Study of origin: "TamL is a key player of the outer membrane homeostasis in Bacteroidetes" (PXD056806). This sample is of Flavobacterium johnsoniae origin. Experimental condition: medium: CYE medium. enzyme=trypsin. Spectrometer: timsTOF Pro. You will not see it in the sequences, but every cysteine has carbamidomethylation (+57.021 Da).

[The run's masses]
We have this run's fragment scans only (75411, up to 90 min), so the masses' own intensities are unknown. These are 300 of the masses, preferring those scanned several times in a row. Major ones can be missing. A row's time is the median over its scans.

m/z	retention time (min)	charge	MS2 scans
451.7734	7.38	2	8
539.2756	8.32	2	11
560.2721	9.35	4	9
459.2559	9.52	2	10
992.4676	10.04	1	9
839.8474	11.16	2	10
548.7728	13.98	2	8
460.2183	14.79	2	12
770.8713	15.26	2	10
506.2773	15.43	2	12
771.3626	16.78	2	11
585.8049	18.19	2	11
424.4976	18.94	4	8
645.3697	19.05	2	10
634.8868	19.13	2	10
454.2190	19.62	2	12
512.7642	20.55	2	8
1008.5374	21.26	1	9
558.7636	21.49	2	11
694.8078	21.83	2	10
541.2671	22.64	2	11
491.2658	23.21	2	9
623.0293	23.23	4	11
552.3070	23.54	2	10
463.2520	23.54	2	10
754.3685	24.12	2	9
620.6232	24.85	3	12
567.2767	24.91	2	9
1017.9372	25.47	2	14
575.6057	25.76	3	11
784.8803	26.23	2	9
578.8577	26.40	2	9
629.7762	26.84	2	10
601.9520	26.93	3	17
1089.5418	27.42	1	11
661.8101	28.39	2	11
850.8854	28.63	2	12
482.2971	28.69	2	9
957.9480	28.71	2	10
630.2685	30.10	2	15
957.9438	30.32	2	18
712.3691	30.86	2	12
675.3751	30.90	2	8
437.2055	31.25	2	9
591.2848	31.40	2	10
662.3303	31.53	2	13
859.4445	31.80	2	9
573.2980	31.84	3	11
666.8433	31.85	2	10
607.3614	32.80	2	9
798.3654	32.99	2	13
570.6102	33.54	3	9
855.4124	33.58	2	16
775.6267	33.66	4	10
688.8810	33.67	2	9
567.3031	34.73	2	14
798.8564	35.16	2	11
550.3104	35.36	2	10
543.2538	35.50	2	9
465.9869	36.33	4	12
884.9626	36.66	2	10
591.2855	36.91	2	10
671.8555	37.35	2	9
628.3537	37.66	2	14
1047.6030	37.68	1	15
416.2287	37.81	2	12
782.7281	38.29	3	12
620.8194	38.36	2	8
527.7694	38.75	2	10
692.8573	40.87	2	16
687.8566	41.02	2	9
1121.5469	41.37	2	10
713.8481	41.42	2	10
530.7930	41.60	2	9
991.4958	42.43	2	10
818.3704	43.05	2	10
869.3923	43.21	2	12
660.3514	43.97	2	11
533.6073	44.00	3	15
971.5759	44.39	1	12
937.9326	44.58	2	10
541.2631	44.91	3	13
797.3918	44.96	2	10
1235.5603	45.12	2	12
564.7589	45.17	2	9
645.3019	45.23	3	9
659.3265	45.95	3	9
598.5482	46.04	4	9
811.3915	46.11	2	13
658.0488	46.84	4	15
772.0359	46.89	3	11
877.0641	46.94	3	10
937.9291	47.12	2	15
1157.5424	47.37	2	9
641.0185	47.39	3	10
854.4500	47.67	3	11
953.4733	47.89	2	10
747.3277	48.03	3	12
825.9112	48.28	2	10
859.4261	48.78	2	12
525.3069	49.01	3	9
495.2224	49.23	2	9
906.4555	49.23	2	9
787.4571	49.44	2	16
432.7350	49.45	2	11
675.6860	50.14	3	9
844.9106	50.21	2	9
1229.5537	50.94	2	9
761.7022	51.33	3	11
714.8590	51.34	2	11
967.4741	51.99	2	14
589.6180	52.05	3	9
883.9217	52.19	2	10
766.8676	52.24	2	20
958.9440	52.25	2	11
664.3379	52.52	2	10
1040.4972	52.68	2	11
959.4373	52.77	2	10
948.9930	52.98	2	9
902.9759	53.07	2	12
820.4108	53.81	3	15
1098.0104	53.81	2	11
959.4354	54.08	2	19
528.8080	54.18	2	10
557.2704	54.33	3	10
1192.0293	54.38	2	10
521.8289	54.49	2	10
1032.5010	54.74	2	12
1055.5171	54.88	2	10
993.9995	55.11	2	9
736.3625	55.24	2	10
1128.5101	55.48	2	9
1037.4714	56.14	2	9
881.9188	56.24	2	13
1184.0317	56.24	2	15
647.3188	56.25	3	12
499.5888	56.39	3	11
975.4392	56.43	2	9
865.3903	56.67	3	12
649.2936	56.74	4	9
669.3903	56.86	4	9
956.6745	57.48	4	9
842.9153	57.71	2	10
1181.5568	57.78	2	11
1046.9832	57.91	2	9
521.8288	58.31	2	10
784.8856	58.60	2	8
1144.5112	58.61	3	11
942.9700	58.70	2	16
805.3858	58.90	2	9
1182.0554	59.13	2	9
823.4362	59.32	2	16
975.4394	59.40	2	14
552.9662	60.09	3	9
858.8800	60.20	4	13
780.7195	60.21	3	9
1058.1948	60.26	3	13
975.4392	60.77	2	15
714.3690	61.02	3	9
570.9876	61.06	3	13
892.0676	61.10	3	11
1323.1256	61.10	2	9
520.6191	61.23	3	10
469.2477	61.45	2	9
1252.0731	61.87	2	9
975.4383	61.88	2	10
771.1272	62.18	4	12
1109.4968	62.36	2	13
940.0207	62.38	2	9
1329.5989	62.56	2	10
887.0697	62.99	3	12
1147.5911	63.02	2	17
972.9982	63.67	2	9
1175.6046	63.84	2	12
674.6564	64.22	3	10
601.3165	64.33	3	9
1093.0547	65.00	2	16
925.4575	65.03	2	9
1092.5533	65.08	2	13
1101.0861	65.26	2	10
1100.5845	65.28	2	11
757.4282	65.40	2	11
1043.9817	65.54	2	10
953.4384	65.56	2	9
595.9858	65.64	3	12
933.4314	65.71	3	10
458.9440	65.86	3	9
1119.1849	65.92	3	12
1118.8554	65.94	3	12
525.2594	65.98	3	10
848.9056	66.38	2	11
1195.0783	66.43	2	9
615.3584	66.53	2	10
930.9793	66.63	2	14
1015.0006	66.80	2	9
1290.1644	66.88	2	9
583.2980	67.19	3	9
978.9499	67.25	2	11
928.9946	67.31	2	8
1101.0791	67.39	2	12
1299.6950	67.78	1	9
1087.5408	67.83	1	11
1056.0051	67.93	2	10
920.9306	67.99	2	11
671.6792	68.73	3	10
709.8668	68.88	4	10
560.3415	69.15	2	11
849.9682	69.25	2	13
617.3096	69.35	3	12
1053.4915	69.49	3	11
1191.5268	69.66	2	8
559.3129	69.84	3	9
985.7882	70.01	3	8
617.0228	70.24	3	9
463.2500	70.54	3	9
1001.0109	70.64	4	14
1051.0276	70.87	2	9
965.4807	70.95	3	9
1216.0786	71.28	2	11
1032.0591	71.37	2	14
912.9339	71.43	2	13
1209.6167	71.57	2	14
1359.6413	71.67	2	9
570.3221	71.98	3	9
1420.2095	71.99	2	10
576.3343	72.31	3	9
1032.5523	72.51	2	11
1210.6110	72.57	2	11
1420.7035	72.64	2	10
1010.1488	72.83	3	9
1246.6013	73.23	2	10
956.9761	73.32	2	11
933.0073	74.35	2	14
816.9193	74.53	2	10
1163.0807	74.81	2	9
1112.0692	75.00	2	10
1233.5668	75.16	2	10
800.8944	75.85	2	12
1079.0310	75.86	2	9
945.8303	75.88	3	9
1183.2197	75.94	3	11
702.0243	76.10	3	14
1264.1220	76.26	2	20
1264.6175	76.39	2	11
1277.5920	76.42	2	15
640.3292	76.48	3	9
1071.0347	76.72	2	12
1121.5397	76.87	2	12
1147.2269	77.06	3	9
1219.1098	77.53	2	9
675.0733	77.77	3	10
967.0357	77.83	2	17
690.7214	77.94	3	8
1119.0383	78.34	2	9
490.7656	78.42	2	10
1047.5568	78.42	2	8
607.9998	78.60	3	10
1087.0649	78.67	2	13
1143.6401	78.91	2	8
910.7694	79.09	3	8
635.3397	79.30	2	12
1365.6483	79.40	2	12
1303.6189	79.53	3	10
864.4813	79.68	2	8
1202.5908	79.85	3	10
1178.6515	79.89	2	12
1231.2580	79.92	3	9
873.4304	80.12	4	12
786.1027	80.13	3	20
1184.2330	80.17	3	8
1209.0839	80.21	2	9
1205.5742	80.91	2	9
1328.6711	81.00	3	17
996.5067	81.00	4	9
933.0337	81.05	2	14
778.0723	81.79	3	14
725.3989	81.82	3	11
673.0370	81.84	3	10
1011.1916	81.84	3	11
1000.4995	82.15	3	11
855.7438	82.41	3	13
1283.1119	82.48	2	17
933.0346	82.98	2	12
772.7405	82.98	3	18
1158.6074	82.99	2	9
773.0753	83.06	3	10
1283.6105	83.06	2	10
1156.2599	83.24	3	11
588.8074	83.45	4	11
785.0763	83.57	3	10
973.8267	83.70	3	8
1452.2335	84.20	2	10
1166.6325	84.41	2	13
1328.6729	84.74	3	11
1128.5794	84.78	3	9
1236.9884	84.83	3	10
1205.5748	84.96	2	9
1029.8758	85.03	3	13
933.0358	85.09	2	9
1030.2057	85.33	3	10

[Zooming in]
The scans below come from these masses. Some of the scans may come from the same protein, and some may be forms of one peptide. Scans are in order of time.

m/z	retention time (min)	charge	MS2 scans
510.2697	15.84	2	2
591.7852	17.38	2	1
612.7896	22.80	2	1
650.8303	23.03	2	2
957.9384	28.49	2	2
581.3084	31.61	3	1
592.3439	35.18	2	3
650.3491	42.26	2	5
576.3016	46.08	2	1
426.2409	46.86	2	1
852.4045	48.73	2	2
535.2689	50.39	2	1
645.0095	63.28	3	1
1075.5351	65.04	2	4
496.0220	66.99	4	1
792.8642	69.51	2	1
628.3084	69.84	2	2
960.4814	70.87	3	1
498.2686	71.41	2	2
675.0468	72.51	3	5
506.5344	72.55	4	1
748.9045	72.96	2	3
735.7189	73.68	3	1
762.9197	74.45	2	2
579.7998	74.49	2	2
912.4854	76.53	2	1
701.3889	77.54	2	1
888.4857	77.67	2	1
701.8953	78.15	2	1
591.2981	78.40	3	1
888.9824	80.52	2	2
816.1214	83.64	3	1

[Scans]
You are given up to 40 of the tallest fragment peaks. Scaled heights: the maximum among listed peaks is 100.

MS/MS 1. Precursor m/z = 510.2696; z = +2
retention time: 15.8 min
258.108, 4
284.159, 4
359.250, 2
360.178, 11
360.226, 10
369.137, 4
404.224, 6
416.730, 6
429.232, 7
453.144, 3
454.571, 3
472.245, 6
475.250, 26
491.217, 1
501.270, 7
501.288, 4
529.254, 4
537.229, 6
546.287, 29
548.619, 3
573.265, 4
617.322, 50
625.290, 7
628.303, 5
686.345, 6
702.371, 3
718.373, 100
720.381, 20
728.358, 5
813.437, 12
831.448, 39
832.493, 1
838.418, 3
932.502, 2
Fragment ions:
- AAD internal, 258.108
- b3-H2O, 284.159
- y3, 360.226
- y4, 475.250
- p-H2O(2+), 501.270
- y5-NH3, 529.254
- y5, 546.287
- y6, 617.322
- y7, 718.373
- y8-H2O, 813.437
- y8, 831.448
- y9, 932.502
Match: STITAADVNK
P(correct): 99%
From: Elongation factor Ts (tsf, A5FJI4)

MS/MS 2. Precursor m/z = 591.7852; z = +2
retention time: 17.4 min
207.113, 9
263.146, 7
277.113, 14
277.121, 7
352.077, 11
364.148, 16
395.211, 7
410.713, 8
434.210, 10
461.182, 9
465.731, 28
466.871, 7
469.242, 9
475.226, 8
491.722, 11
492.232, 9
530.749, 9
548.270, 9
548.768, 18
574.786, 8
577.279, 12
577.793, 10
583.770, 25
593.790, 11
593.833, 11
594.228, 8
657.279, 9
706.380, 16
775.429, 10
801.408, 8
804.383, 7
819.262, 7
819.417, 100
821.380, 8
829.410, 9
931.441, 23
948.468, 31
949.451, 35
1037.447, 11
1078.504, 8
Fragment ions:
- a2, 207.113
- b3, 364.148
- y8-H2O(2+), 465.731
- y9(2+), 548.270
- y7-H2O, 801.408
- y7, 819.417
- y8-NH3, 931.441
- y8, 948.468
- y9-NH3, 1078.504
Match: SFENDLSKDK
P(correct): 90%
From: Two component transcriptional regulator, LytTR family (Fjoh_3483, A5FE78)

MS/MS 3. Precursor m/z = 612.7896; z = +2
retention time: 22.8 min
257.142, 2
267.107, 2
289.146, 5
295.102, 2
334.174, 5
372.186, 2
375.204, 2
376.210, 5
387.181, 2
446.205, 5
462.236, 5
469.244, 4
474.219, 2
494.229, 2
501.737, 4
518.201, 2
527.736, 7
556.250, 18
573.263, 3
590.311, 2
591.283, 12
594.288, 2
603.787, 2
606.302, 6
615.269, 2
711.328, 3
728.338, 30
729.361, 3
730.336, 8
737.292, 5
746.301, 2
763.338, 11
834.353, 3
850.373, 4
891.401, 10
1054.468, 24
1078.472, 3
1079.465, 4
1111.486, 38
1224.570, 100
Fragment ions:
- HE internal, 267.107
- b3, 334.174
- y3, 375.204
- y7(2+), 446.205
- y4, 462.236
- b8(2+), 474.219
- y8(2+), 527.736
- y9(2+), 556.250
- y5-H2O, 573.263
- y5, 591.283
- p-H2O(2+), 603.787
- y6, 728.338
- b6, 763.338
- b7, 850.373
- y7, 891.401
- y8, 1054.468
- b9, 1078.472
- y9, 1111.486
- p, 1224.570
Match: LGYYHESPMK
P(correct): 99%
From: Type IX secretion system protein PorV domain-containing protein (SAMN05444388_101379, A0A1M5GEL9)

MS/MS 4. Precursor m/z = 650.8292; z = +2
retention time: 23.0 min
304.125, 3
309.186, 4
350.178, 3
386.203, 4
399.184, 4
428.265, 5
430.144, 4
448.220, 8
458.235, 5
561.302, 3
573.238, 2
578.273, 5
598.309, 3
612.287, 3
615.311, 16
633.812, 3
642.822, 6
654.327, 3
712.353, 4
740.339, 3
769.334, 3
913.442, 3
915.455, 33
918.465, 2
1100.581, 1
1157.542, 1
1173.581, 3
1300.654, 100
Fragment ions:
- b4, 386.203
- y3, 448.220
- y7(2+), 458.235
- y4, 561.302
- y10(2+), 615.311
- PEQIW internal, 654.327
- y7, 915.455
- y9, 1100.581
- p, 1300.654
Match: AEGKPEQIWDK
P(correct): 99%
From: Elongation factor Ts (tsf, A5FJI4)

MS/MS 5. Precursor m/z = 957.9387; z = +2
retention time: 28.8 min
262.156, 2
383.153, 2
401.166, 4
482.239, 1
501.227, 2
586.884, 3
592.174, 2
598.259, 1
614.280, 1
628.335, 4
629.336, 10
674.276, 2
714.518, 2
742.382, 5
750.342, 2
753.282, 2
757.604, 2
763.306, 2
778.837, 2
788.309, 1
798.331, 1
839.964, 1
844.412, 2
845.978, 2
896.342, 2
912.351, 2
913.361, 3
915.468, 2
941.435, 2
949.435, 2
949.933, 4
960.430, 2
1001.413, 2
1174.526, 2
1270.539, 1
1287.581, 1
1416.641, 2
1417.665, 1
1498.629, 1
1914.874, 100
Fragment ions: none
Match: no confident match

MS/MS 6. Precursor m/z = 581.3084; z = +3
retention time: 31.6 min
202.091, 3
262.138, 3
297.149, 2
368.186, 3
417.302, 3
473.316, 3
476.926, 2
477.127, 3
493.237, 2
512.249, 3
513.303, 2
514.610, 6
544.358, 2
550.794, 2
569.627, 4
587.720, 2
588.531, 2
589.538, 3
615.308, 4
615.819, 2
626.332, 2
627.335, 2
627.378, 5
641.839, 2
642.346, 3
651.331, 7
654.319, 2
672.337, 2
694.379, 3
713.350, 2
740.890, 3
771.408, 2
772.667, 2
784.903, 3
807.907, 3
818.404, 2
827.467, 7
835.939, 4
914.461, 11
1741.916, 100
Fragment ions:
- y2, 262.138
- b5, 513.303
- y9(2+), 550.794
- y10(2+), 615.308
- b6, 642.346
- y5-NH3, 672.337
- b13(2+), 740.890
- y13(2+), 771.408
- y6, 818.404
- b8, 827.467
- y14(2+), 835.939
- p, 1741.916
Match: AELKAEGKPEQIWDK
P(correct): 90%
From: Elongation factor Ts (tsf, A5FJI4)

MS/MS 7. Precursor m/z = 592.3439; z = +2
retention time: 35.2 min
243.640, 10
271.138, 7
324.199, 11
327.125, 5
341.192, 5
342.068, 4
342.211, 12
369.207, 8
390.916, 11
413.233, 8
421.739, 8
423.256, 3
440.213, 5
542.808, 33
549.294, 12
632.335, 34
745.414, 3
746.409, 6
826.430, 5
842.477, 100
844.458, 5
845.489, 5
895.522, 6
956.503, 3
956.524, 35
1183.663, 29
Fragment ions:
- b3-H2O, 324.199
- b3, 342.211
- y7-NH3(2+), 413.233
- y7(2+), 421.739
- y9(2+), 542.808
- y5, 632.335
- y6, 745.414
- y7, 842.477
- y8, 956.524
Match: VKNPLENTLR
P(correct): 99%
From: Type IX secretion system protein PorV domain-containing protein (SAMN05444388_101379, A0A1M5GEL9)

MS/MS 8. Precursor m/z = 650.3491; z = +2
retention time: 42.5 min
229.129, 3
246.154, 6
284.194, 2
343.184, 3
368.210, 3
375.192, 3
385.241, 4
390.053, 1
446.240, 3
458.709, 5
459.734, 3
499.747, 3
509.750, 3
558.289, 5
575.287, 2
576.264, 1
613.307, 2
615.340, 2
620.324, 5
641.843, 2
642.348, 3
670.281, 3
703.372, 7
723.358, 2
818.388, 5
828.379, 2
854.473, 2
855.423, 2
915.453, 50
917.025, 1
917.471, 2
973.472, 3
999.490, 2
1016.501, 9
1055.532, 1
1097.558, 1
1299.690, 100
Fragment ions:
- b3, 284.194
- b4, 385.241
- y9-H2O(2+), 499.747
- p-NH3(2+), 641.843
- p-NH3(2+) iso1, 642.348
- y8, 915.453
- y9-NH3, 999.490
- y9, 1016.501
- p, 1299.690
Match: GLLTGKYFTDGK
P(correct): 60%
From: a variant or close relative of Aldo/keto reductase (Fjoh_4616, A5FAZ9), if the peptide is right

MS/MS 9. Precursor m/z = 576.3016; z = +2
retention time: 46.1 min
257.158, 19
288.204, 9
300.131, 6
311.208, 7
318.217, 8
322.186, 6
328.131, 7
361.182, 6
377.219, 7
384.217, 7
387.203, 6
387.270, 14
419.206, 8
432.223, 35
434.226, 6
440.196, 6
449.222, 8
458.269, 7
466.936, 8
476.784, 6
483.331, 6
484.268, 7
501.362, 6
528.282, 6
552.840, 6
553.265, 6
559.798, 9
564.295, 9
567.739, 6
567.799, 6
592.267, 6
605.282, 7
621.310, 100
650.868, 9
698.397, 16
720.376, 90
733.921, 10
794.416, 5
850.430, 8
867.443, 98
Fragment ions:
- GQN internal, 300.131
- y2, 322.186
- y3-NH3, 419.206
- b5, 432.223
- y7(2+), 434.226
- y5, 621.310
- y6, 720.376
- y7, 867.443
Match: AGGVFVGQNFR
P(correct): 99%
From: Hypothetical lipoprotein (Fjoh_2958, A5FFP7)

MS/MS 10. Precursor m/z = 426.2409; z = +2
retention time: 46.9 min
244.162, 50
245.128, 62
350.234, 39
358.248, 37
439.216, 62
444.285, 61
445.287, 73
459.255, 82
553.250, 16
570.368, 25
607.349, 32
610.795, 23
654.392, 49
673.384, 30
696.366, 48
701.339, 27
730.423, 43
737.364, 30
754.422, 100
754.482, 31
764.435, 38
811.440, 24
Fragment ions:
- y2, 244.162
- b2, 245.128
- y4, 444.285
- y5, 607.349
Match: MLYSLPK
P(correct): 95%
From: Hypothetical lipoprotein (Fjoh_4930, A5FA36)

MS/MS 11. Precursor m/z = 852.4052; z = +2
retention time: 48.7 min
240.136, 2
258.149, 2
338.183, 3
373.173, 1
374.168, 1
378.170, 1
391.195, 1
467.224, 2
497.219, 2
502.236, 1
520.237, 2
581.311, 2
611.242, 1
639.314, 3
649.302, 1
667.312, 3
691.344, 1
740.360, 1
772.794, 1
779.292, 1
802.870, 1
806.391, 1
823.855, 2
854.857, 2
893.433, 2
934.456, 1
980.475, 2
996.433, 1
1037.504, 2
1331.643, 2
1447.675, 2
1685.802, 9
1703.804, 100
Fragment ions:
- b2-H2O, 240.136
- b2, 258.149
- y2, 338.183
- b3, 373.173
- y3, 467.224
- b4-H2O, 502.236
- b4, 520.237
- a5, 639.314
- b5-H2O, 649.302
- b5, 667.312
- y5-NH3, 691.344
- y7, 893.433
- y8, 980.475
- b9, 996.433
- y9, 1037.504
- y11, 1331.643
- p, 1703.804
Match: EKDFFGSGQQLEYR
P(correct): 99%
From: Hypothetical lipoprotein (Fjoh_2958, A5FFP7)

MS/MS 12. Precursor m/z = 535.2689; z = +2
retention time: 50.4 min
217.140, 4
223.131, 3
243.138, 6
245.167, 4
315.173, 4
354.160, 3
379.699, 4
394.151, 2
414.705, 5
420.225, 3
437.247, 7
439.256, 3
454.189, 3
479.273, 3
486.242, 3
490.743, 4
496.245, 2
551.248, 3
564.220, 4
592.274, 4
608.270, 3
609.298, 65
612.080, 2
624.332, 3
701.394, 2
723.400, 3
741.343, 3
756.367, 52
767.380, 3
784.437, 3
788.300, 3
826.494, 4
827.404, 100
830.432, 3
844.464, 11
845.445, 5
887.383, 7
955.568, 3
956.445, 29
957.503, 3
Fragment ions:
- y3-NH3, 420.225
- y3, 437.247
- y5-NH3, 592.274
- y5, 609.298
- y6, 756.367
- y7, 827.404
- y8, 956.445
Match: IEAFGDYVR
P(correct): 99%
From: Two component transcriptional regulator, LytTR family (Fjoh_3483, A5FE78)

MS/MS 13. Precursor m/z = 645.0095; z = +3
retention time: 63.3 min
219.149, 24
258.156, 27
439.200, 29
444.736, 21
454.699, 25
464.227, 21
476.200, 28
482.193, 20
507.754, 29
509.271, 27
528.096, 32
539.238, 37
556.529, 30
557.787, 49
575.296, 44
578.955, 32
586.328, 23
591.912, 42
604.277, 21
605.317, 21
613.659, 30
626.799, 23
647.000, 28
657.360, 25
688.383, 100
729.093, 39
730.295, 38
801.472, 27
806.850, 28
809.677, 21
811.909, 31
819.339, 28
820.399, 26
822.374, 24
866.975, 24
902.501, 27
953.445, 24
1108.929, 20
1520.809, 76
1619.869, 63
Fragment ions:
- b9-NH3(2+), 507.754
- b10-H2O(2+), 557.787
- y5, 575.296
- y6, 688.383
- y7, 801.472
- y15(2+), 866.975
- y16(2+), 902.501
- y13, 1520.809
- y14, 1619.869
Match: EAIVFKDNNTLLIADEK
P(correct): 90%
From: Hypothetical lipoprotein (Fjoh_4930, A5FA36)

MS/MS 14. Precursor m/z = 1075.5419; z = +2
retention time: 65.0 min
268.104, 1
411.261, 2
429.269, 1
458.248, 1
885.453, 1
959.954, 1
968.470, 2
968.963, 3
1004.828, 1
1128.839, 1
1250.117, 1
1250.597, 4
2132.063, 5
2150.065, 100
Fragment ions:
- b4-H2O, 411.261
- b4, 429.269
- y17-NH3(2+), 959.954
- y17(2+), 968.470
- p, 2150.065
Match: TITISNASNVDWEDITKDK
P(correct): 60%
From: Hypothetical lipoprotein (Fjoh_4930, A5FA36), if the peptide is right

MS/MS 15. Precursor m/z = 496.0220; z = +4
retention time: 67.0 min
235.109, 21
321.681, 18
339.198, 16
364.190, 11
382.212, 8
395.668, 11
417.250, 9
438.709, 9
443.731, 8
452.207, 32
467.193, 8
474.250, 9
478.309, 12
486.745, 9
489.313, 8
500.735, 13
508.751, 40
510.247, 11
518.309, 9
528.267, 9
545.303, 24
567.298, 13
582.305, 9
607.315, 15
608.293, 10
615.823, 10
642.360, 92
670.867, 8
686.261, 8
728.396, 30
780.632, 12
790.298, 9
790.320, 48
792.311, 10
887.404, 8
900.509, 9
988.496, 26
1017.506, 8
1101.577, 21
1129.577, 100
Fragment ions:
- y5(2+), 321.681
- b7(2+), 395.668
- y3, 417.250
- b8(2+), 452.207
- b9(2+), 508.751
- y4, 545.303
- y5, 642.360
- b7, 790.320
- a10, 1101.577
- b10, 1129.577
Match: SNADQHHLLLPIPQIER
P(correct): 90%
From: RagB/SusD domain protein (Fjoh_4433, A5FBI4)

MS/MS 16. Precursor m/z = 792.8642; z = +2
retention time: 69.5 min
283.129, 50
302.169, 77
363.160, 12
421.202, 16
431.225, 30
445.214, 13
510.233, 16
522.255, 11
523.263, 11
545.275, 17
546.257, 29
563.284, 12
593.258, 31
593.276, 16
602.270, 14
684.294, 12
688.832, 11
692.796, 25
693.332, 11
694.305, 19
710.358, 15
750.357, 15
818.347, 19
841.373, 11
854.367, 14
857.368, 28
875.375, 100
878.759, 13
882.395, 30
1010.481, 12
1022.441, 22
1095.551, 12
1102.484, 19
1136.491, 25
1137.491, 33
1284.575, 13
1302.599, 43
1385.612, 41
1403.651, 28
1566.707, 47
Fragment ions:
- y2, 283.129
- b3, 302.169
- b4-H2O, 431.225
- TFNF internal, 510.233
- KYET internal, 522.255
- b5-H2O, 545.275
- b5-NH3, 546.257
- b5, 563.284
- y11-NH3(2+), 684.294
- y11(2+), 692.796
- b6-NH3, 693.332
- b6, 710.358
- b7-NH3, 750.357
- y6, 818.347
- y7-H2O, 857.368
- y7, 875.375
- b8, 882.395
- b9, 1010.481
- y8, 1022.441
- y9, 1136.491
- y9 iso1, 1137.491
- b11-H2O, 1284.575
- b11, 1302.599
- b12-H2O, 1385.612
- b12, 1403.651
Match: SLTFNFGDKYETY
P(correct): 99%
From: Type IX secretion system protein PorV domain-containing protein (SAMN05444388_101379, A0A1M5GEL9)

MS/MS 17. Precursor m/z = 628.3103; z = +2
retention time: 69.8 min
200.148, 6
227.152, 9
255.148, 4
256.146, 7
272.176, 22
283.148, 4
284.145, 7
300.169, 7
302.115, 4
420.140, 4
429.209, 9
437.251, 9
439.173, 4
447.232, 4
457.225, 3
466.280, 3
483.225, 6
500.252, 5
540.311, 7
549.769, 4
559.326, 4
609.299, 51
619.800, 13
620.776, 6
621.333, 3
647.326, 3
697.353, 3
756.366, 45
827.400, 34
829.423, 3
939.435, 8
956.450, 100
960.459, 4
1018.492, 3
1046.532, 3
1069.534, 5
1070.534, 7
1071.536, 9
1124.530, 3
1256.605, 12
Compared with scan 12, this peptide measures about 186.08 Da heavier. Shared peaks include scan 12's y3, y5, y6, y7 and y8.
Fragment ions:
- a2, 272.176
- b2, 300.169
- b3, 429.209
- y3, 437.251
- b4, 500.252
- y5, 609.299
- p-NH3(2+), 619.800
- b5, 647.326
- y6, 756.366
- y7, 827.400
- y8-NH3, 939.435
- y8, 956.450
- y9, 1069.534
- y9 iso1, 1070.534
- y9 iso2, 1071.536
Match: WIEAFGDYVR
P(correct): 99%
From: Two component transcriptional regulator, LytTR family (Fjoh_3483, A5FE78)

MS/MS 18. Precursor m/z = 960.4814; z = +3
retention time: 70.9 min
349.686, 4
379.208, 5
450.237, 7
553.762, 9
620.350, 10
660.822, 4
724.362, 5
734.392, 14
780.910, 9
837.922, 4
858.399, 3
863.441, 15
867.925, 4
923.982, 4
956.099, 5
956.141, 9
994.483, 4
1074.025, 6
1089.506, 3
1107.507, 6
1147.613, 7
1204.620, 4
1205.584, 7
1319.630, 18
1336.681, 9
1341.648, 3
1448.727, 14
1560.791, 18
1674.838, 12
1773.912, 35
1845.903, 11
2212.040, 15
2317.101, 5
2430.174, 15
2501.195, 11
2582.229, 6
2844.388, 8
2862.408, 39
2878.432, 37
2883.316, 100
Fragment ions:
- y3, 379.208
- y4, 450.237
- y10(2+), 553.762
- y6, 620.350
- b14(2+), 724.362
- y7, 734.392
- b15(2+), 780.910
- b16(2+), 837.922
- y16-NH3(2+), 858.399
- y8, 863.441
- y10-NH3, 1089.506
- b11, 1147.613
- b12, 1204.620
- y11, 1205.584
- y12, 1319.630
- b15, 1560.791
- b16, 1674.838
- b17, 1773.912
- y17, 1845.903
- b22, 2317.101
- b23, 2430.174
- b24, 2501.195
- y24, 2582.229
Match: VVVGANHEDIIGDQLNVNEENGLAGFR
P(correct): 99%
From: Hypothetical lipoprotein (Fjoh_2958, A5FFP7)

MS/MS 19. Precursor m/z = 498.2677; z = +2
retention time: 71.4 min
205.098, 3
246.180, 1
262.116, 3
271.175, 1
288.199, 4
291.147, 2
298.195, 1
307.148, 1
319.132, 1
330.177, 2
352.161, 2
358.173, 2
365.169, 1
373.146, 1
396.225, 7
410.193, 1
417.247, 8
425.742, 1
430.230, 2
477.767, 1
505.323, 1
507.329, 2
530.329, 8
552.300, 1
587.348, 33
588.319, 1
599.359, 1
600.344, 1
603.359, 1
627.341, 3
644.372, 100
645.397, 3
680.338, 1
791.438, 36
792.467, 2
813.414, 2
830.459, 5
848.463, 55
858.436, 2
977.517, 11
Fragment ions:
- b2, 205.098
- GFG internal, 262.116
- y2-NH3, 271.175
- y2, 288.199
- b3, 352.161
- y7(2+), 396.225
- y3, 417.247
- y4, 530.329
- y5, 587.348
- y6-NH3, 627.341
- y6, 644.372
- y7, 791.438
- y8-H2O, 830.459
- y8, 848.463
Match: FGFGGIELR
P(correct): 99%
From: Type IX secretion system protein PorV domain-containing protein (SAMN05444388_101379, A0A1M5GEL9)

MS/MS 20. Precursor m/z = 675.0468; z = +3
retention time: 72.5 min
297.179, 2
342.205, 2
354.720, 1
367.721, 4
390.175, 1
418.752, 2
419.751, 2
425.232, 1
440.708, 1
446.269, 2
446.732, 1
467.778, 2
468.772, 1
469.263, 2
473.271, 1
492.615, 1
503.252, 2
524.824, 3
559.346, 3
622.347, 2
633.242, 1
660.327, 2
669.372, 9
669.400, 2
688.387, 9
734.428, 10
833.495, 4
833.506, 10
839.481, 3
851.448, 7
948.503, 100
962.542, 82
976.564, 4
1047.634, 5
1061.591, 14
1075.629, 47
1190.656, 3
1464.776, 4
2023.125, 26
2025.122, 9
Fragment ions:
- IVE internal, 342.205
- b6(2+), 367.721
- y4, 446.269
- b8-NH3(2+), 473.271
- ELPY internal, 503.252
- y5, 559.346
- p-NH3(3+), 669.372
- y6, 688.387
- b6, 734.428
- b7, 833.495
- y7, 851.448
- y8, 948.503
- b8, 962.542
- a9, 1047.634
- y9, 1061.591
- b9, 1075.629
- b12, 1464.776
- p, 2023.125
Match: LHRDVIVELPYEIVAEK
P(correct): 99%
From: Large ribosomal subunit protein bL9 (rplI, A5FE75)

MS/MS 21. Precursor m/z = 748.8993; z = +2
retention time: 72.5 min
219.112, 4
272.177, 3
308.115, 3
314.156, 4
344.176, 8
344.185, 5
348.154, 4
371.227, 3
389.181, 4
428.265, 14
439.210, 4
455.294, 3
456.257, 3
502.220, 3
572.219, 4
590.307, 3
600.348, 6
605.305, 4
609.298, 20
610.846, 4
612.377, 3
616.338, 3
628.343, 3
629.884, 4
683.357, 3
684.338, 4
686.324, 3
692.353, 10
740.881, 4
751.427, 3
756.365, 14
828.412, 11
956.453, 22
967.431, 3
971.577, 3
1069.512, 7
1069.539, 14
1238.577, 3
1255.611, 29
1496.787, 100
Against scan 17, this peptide measures about 241.18 Da heavier. Shared peaks include that scan's y5, y6, y8 and y9.
Fragment ions:
- EAF internal, 348.154
- b3, 428.265
- y5, 609.298
- y11-H2O(2+), 683.357
- y11(2+), 692.353
- y6, 756.365
- y8, 956.453
- y9, 1069.539
- y10-NH3, 1238.577
- y10, 1255.611
- p, 1496.787
Match: IKWIEAFGDYVR
P(correct): 99%
From: Two component transcriptional regulator, LytTR family (Fjoh_3483, A5FE78)

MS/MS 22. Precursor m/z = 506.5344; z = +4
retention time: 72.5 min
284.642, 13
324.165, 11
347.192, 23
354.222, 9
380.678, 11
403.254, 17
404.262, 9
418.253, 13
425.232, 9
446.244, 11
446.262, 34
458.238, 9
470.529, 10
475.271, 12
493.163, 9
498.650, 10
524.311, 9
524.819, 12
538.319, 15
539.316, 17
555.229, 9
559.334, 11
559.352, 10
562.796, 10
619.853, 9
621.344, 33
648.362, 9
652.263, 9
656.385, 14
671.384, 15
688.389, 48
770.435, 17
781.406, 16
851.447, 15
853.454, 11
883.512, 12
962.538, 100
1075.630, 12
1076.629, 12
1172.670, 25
Same neutral mass as scan 20, in a different charge state and at about the same time. Shared peaks include that scan's b8, b9, y4, y5, y6 and y7.
Fragment ions:
- y3, 347.192
- y4, 446.262
- b9(2+), 538.319
- y5, 559.352
- b5, 621.344
- y6, 688.389
- y7, 851.447
- b8, 962.538
- b9, 1075.630
- b9 iso1, 1076.629
- b10, 1172.670
Match: LHRDVIVELPYEIVAEK
P(correct): 99%
From: Large ribosomal subunit protein bL9 (rplI, A5FE75)

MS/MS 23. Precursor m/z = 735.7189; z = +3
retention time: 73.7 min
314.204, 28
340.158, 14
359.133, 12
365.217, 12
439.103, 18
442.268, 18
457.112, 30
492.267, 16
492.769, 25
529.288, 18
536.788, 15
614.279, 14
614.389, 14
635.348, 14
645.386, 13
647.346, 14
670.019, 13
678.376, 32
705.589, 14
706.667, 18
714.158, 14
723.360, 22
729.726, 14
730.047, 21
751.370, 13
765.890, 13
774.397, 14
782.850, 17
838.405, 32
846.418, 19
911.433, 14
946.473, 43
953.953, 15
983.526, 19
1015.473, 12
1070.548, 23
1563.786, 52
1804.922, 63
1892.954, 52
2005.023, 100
Fragment ions:
- b3, 314.204
- LSLQ internal, 442.268
- y8(2+), 492.267
- y5, 678.376
- y12-NH3(2+), 723.360
- p-H2O(3+), 729.726
- p-NH3(3+), 730.047
- y14(2+), 846.418
- y16(2+), 946.473
- y8, 983.526
- y9, 1070.548
- y13, 1563.786
- y15, 1804.922
- y17, 2005.023
Match: TVLSLQTQTYSPHALWGFR
P(correct): 90%
From: Hypothetical lipoprotein (Fjoh_2958, A5FFP7)

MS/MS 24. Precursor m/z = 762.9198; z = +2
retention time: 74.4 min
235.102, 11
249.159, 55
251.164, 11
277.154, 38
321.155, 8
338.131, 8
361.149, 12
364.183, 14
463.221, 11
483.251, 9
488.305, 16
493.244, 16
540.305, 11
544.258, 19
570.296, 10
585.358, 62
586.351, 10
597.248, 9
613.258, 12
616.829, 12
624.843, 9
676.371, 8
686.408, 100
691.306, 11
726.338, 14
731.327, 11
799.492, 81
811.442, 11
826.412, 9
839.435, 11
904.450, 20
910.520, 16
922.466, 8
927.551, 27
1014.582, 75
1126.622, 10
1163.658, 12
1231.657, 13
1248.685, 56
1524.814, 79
Fragment ions:
- a2, 249.159
- b2, 277.154
- b3, 364.183
- y4, 488.305
- b4-H2O, 493.244
- y5, 585.358
- y11(2+), 624.843
- y6, 686.408
- b6, 726.338
- y7, 799.492
- b7, 839.435
- y8-NH3, 910.520
- b8-H2O, 922.466
- y8, 927.551
- y9, 1014.582
- y11-NH3, 1231.657
- y11, 1248.685
Match: YISFSQLTPEVIK
P(correct): 99%
From: Elongation factor Ts (tsf, A5FJI4)

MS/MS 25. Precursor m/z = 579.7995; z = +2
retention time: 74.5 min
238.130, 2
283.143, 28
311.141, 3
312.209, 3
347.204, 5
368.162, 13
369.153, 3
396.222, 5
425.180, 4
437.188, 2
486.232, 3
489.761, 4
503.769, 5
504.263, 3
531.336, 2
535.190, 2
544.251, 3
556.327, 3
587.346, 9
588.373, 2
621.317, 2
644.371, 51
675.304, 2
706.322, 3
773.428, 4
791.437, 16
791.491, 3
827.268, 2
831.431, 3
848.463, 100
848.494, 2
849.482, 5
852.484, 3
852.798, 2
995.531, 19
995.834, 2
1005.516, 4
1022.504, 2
Relative to scan 19, the neutral mass is about 163.06 Da heavier. Shared peaks include that scan's y5, y6, y7, y7(2+) and y8. Moved by the same mass: scan 19's b2 to 368.162 (b3 here).
Fragment ions:
- a2, 283.143
- b2, 311.141
- b3, 368.162
- y7(2+), 396.222
- y9-NH3(2+), 489.761
- y5, 587.346
- y6, 644.371
- y7-H2O, 773.428
- y7, 791.437
- y8-NH3, 831.431
- y8, 848.463
- y9, 995.531
Match: YFGFGGIELR
P(correct): 99%
From: Type IX secretion system protein PorV domain-containing protein (SAMN05444388_101379, A0A1M5GEL9)

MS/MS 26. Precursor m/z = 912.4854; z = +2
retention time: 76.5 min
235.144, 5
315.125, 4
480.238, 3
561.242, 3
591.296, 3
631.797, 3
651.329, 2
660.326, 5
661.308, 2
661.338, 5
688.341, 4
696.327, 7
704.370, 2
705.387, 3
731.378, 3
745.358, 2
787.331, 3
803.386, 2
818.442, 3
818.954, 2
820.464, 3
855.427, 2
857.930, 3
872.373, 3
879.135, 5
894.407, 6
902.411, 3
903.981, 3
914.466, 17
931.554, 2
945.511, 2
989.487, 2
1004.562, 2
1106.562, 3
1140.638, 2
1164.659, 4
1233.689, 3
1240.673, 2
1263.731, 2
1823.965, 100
Fragment ions:
- b5, 561.242
- y5, 591.296
- b6, 660.326
- y6, 704.370
- y14(2+), 818.442
- b8, 894.407
- p-NH3(2+), 903.981
- b9-H2O, 989.487
- y10, 1164.659
- b11, 1233.689
- y11, 1263.731
- p, 1823.965
Match: TSKDEVYALILSDLEK
P(correct): 90%
From: RagB/SusD domain protein (Fjoh_4433, A5FBI4)

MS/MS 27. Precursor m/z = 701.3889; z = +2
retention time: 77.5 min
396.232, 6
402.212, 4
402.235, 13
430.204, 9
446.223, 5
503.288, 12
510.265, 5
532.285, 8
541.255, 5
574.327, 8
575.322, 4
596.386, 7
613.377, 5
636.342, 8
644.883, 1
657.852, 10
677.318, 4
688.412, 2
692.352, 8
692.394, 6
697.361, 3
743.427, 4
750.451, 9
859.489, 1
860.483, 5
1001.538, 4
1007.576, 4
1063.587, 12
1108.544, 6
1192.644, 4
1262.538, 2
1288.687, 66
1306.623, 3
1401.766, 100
Fragment ions:
- b4, 396.232
- y4, 402.235
- y5, 503.288
- y11(2+), 532.285
- y6, 574.327
- y13-NH3(2+), 636.342
- p-H2O(2+), 692.394
- b7-H2O, 697.361
- y9, 859.489
- y11, 1063.587
- y13, 1288.687
Match: IPQGFATLATPSAK
P(correct): 99%
From: Large ribosomal subunit protein bL9 (rplI, A5FE75)

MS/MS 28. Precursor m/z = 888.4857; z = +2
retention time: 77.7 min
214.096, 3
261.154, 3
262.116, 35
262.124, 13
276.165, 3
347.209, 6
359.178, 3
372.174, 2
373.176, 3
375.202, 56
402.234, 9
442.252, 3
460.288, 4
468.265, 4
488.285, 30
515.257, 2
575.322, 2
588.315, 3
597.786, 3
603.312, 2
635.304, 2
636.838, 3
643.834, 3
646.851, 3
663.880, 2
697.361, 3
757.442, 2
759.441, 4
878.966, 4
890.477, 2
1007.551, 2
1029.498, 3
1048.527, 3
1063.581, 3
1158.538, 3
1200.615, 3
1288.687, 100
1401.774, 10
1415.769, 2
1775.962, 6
Against scan 27, this peptide measures about 374.19 Da heavier. The peaks in common include scan 27's y4, y11 and y13.
Fragment ions:
- b2, 262.116
- a3, 347.209
- b3, 375.202
- y4, 402.234
- a4, 460.288
- b4, 488.285
- y11, 1063.581
- y13, 1288.687
- y14, 1401.774
- p, 1775.962
Match: NFLIPQGFATLATPSAK
P(correct): 90%
From: Large ribosomal subunit protein bL9 (rplI, A5FE75)

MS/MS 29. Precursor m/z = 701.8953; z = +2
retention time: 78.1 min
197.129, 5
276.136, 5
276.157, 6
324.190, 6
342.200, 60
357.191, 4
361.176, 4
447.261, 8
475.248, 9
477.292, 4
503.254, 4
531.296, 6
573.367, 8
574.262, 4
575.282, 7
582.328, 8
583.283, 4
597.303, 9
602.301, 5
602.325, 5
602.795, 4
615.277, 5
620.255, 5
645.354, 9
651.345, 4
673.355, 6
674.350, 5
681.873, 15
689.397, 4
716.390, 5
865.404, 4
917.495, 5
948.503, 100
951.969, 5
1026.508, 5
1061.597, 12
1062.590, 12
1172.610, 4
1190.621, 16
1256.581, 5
Compared with scan 20, the neutral mass is about 620.34 Da lighter. Recurring here: scan 20's y8 and y9. Shifted by that mass: scan 20's b8 to 342.200 (b3 here).
Fragment ions:
- y2, 276.157
- b3-H2O, 324.190
- b3, 342.200
- y9(2+), 531.296
- y11(2+), 645.354
- PYEIVA internal, 673.355
- y8, 948.503
- y9, 1061.597
- y9 iso1, 1062.590
- y10-H2O, 1172.610
- y10, 1190.621
Match: IVELPYEIVAEK
P(correct): 90%
From: Large ribosomal subunit protein bL9 (rplI, A5FE75)

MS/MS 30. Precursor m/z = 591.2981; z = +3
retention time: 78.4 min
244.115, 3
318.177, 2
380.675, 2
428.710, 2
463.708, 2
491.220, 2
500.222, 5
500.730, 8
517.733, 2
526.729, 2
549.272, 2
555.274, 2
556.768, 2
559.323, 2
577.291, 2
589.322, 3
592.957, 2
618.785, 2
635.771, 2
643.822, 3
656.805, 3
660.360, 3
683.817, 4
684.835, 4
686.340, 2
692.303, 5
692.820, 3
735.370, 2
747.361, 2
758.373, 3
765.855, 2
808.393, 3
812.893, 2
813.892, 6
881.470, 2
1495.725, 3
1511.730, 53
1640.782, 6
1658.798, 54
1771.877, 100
Fragment ions:
- b3, 318.177
- y8(2+), 463.708
- y5, 589.322
- y11-H2O(2+), 618.785
- y6, 660.360
- y14-H2O(2+), 747.361
- y14, 1511.730
- y15-H2O, 1640.782
- y15, 1658.798
- p, 1771.877
Match: LFGSITNIDIAEALEK plus a calcium ion in place of two protons (+37.947 Da), site not determined
P(correct): 40%
From: Large ribosomal subunit protein bL9 (rplI, A5FE75), if the peptide is right

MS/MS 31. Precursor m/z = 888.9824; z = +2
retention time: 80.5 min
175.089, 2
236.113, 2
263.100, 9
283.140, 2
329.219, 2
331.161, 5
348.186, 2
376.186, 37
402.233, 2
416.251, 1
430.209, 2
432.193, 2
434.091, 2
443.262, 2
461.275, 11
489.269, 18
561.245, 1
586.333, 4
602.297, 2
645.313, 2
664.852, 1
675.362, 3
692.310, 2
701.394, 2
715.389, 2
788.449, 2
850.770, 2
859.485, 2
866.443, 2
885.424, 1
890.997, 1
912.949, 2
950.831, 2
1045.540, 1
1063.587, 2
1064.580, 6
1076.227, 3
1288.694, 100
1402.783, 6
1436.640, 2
Against scan 28, the neutral mass is about 0.99 Da heavier. Recurring here: that scan's y4, y11 and y13. Shifted by that mass: scan 28's b3 to 376.186, b4 to 489.269.
Fragment ions:
- b2, 263.100
- PQG internal, 283.140
- a3, 348.186
- b3, 376.186
- y4, 402.233
- PQGF internal, 430.209
- a4, 461.275
- b4, 489.269
- b5, 586.333
- PQGFAT internal, 602.297
- y14(2+), 701.394
- y8, 788.449
- y9, 859.485
- y11, 1063.587
- y13, 1288.694
Match: N(+0.98)FLIPQGFATLATPSAK
P(correct): 95%
From: Large ribosomal subunit protein bL9 (rplI, A5FE75)

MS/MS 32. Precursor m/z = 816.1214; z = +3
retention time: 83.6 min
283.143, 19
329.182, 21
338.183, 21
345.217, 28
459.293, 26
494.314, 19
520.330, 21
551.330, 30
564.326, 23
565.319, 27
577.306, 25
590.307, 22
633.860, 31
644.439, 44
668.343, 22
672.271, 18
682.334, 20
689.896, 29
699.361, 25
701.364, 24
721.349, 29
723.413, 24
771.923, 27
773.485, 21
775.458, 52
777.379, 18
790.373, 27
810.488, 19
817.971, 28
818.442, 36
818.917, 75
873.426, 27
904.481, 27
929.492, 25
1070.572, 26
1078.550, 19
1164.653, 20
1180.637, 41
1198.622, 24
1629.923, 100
Fragment ions:
- b3, 329.182
- b6-NH3, 682.334
- b6, 699.361
- y8, 904.481
- y10, 1180.637
Match: LSQIQELGANVIYLMPIYPVGK
P(correct): 60%
From: Candidate alpha glycosidase Glycoside hydrolase family 13 (Fjoh_1210, A5FKM1), if the peptide is right

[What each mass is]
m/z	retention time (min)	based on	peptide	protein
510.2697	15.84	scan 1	STITAADVNK	tsf
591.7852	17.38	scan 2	SFENDLSKDK	Two component transcriptional regulator, LytTR family (A5FE78)
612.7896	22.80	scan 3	LGYYHESPMK	Type IX secretion system protein PorV domain-containing protein (A0A1M5GEL9)
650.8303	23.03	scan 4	AEGKPEQIWDK	tsf
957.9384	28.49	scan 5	no label	-
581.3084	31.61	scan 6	AELKAEGKPEQIWDK	tsf
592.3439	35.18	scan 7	VKNPLENTLR	Type IX secretion system protein PorV domain-containing protein (A0A1M5GEL9)
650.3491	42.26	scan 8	GLLTGKYFTDGK (uncertain)	a variant or close relative of Aldo/keto reductase (A5FAZ9), if the peptide is right
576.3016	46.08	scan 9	AGGVFVGQNFR	Hypothetical lipoprotein (A5FFP7)
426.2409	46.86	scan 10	MLYSLPK	Hypothetical lipoprotein (A5FA36)
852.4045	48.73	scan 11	EKDFFGSGQQLEYR	Hypothetical lipoprotein (A5FFP7)
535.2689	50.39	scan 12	IEAFGDYVR	Two component transcriptional regulator, LytTR family (A5FE78)
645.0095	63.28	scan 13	EAIVFKDNNTLLIADEK	Hypothetical lipoprotein (A5FA36)
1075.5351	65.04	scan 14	TITISNASNVDWEDITKDK (uncertain)	Hypothetical lipoprotein (A5FA36), if the peptide is right
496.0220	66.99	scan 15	SNADQHHLLLPIPQIER	RagB/SusD domain protein (A5FBI4)
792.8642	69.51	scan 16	SLTFNFGDKYETY	Type IX secretion system protein PorV domain-containing protein (A0A1M5GEL9)
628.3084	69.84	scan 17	WIEAFGDYVR	Two component transcriptional regulator, LytTR family (A5FE78)
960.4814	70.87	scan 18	VVVGANHEDIIGDQLNVNEENGLAGFR	Hypothetical lipoprotein (A5FFP7)
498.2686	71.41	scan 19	FGFGGIELR	Type IX secretion system protein PorV domain-containing protein (A0A1M5GEL9)
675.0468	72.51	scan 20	LHRDVIVELPYEIVAEK	rplI
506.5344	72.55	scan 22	LHRDVIVELPYEIVAEK	rplI
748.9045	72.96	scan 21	IKWIEAFGDYVR	Two component transcriptional regulator, LytTR family (A5FE78)
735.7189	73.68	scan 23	TVLSLQTQTYSPHALWGFR	Hypothetical lipoprotein (A5FFP7)
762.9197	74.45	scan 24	YISFSQLTPEVIK	tsf
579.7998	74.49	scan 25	YFGFGGIELR	Type IX secretion system protein PorV domain-containing protein (A0A1M5GEL9)
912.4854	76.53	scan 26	TSKDEVYALILSDLEK	RagB/SusD domain protein (A5FBI4)
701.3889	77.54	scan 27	IPQGFATLATPSAK	rplI
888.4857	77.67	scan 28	NFLIPQGFATLATPSAK	rplI
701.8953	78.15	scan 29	IVELPYEIVAEK	rplI
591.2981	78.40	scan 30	LFGSITNIDIAEALEK and a calcium ion in place of two protons (+37.947 Da), position not fixed by the fragments (only a guess)	rplI, if the peptide is right
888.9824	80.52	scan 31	N(+0.98)FLIPQGFATLATPSAK	rplI
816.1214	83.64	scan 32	LSQIQELGANVIYLMPIYPVGK (uncertain)	Candidate alpha glycosidase Glycoside hydrolase family 13 (A5FKM1), if the peptide is right

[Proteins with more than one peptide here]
- Scans 1, 4, 6 and 24: 4 peptides of Elongation factor Ts (tsf, A5FJI4). These scans cover residues 2-11, 231-243 and 251-265 of its 320 residues.
- Scans 2, 12, 17 and 21: 4 peptides of Two component transcriptional regulator, LytTR family (Fjoh_3483, A5FE78). These scans cover residues 148-159 and 175-184 of its 231 residues.
- Scans 3, 7, 16, 19 and 25: 5 peptides of Type IX secretion system protein PorV domain-containing protein (SAMN05444388_101379, A0A1M5GEL9). These scans cover residues 112-121, 340-349, 379-388 and 390-402 of its 402 residues.
- Scans 9, 11, 18 and 23: 4 peptides of Hypothetical lipoprotein (Fjoh_2958, A5FFP7). These scans cover residues 204-217, 275-285, 468-494 and 503-521 of its 609 residues.
- Scans 10 and 13: 2 peptides of Hypothetical lipoprotein (Fjoh_4930, A5FA36). These scans cover residues 26-32 and 256-272 of its 286 residues. Scan 14 may belong here too.
- Scans 15 and 26: 2 peptides of RagB/SusD domain protein (Fjoh_4433, A5FBI4). These scans cover residues 179-194 and 466-482 of its 494 residues.
- Scans 20, 22, 27, 28, 29 and 31: 4 peptides of Large ribosomal subunit protein bL9 (rplI, A5FE75). These scans cover residues 28-44 and 130-146 of its 146 residues. Scan 30 may belong here too.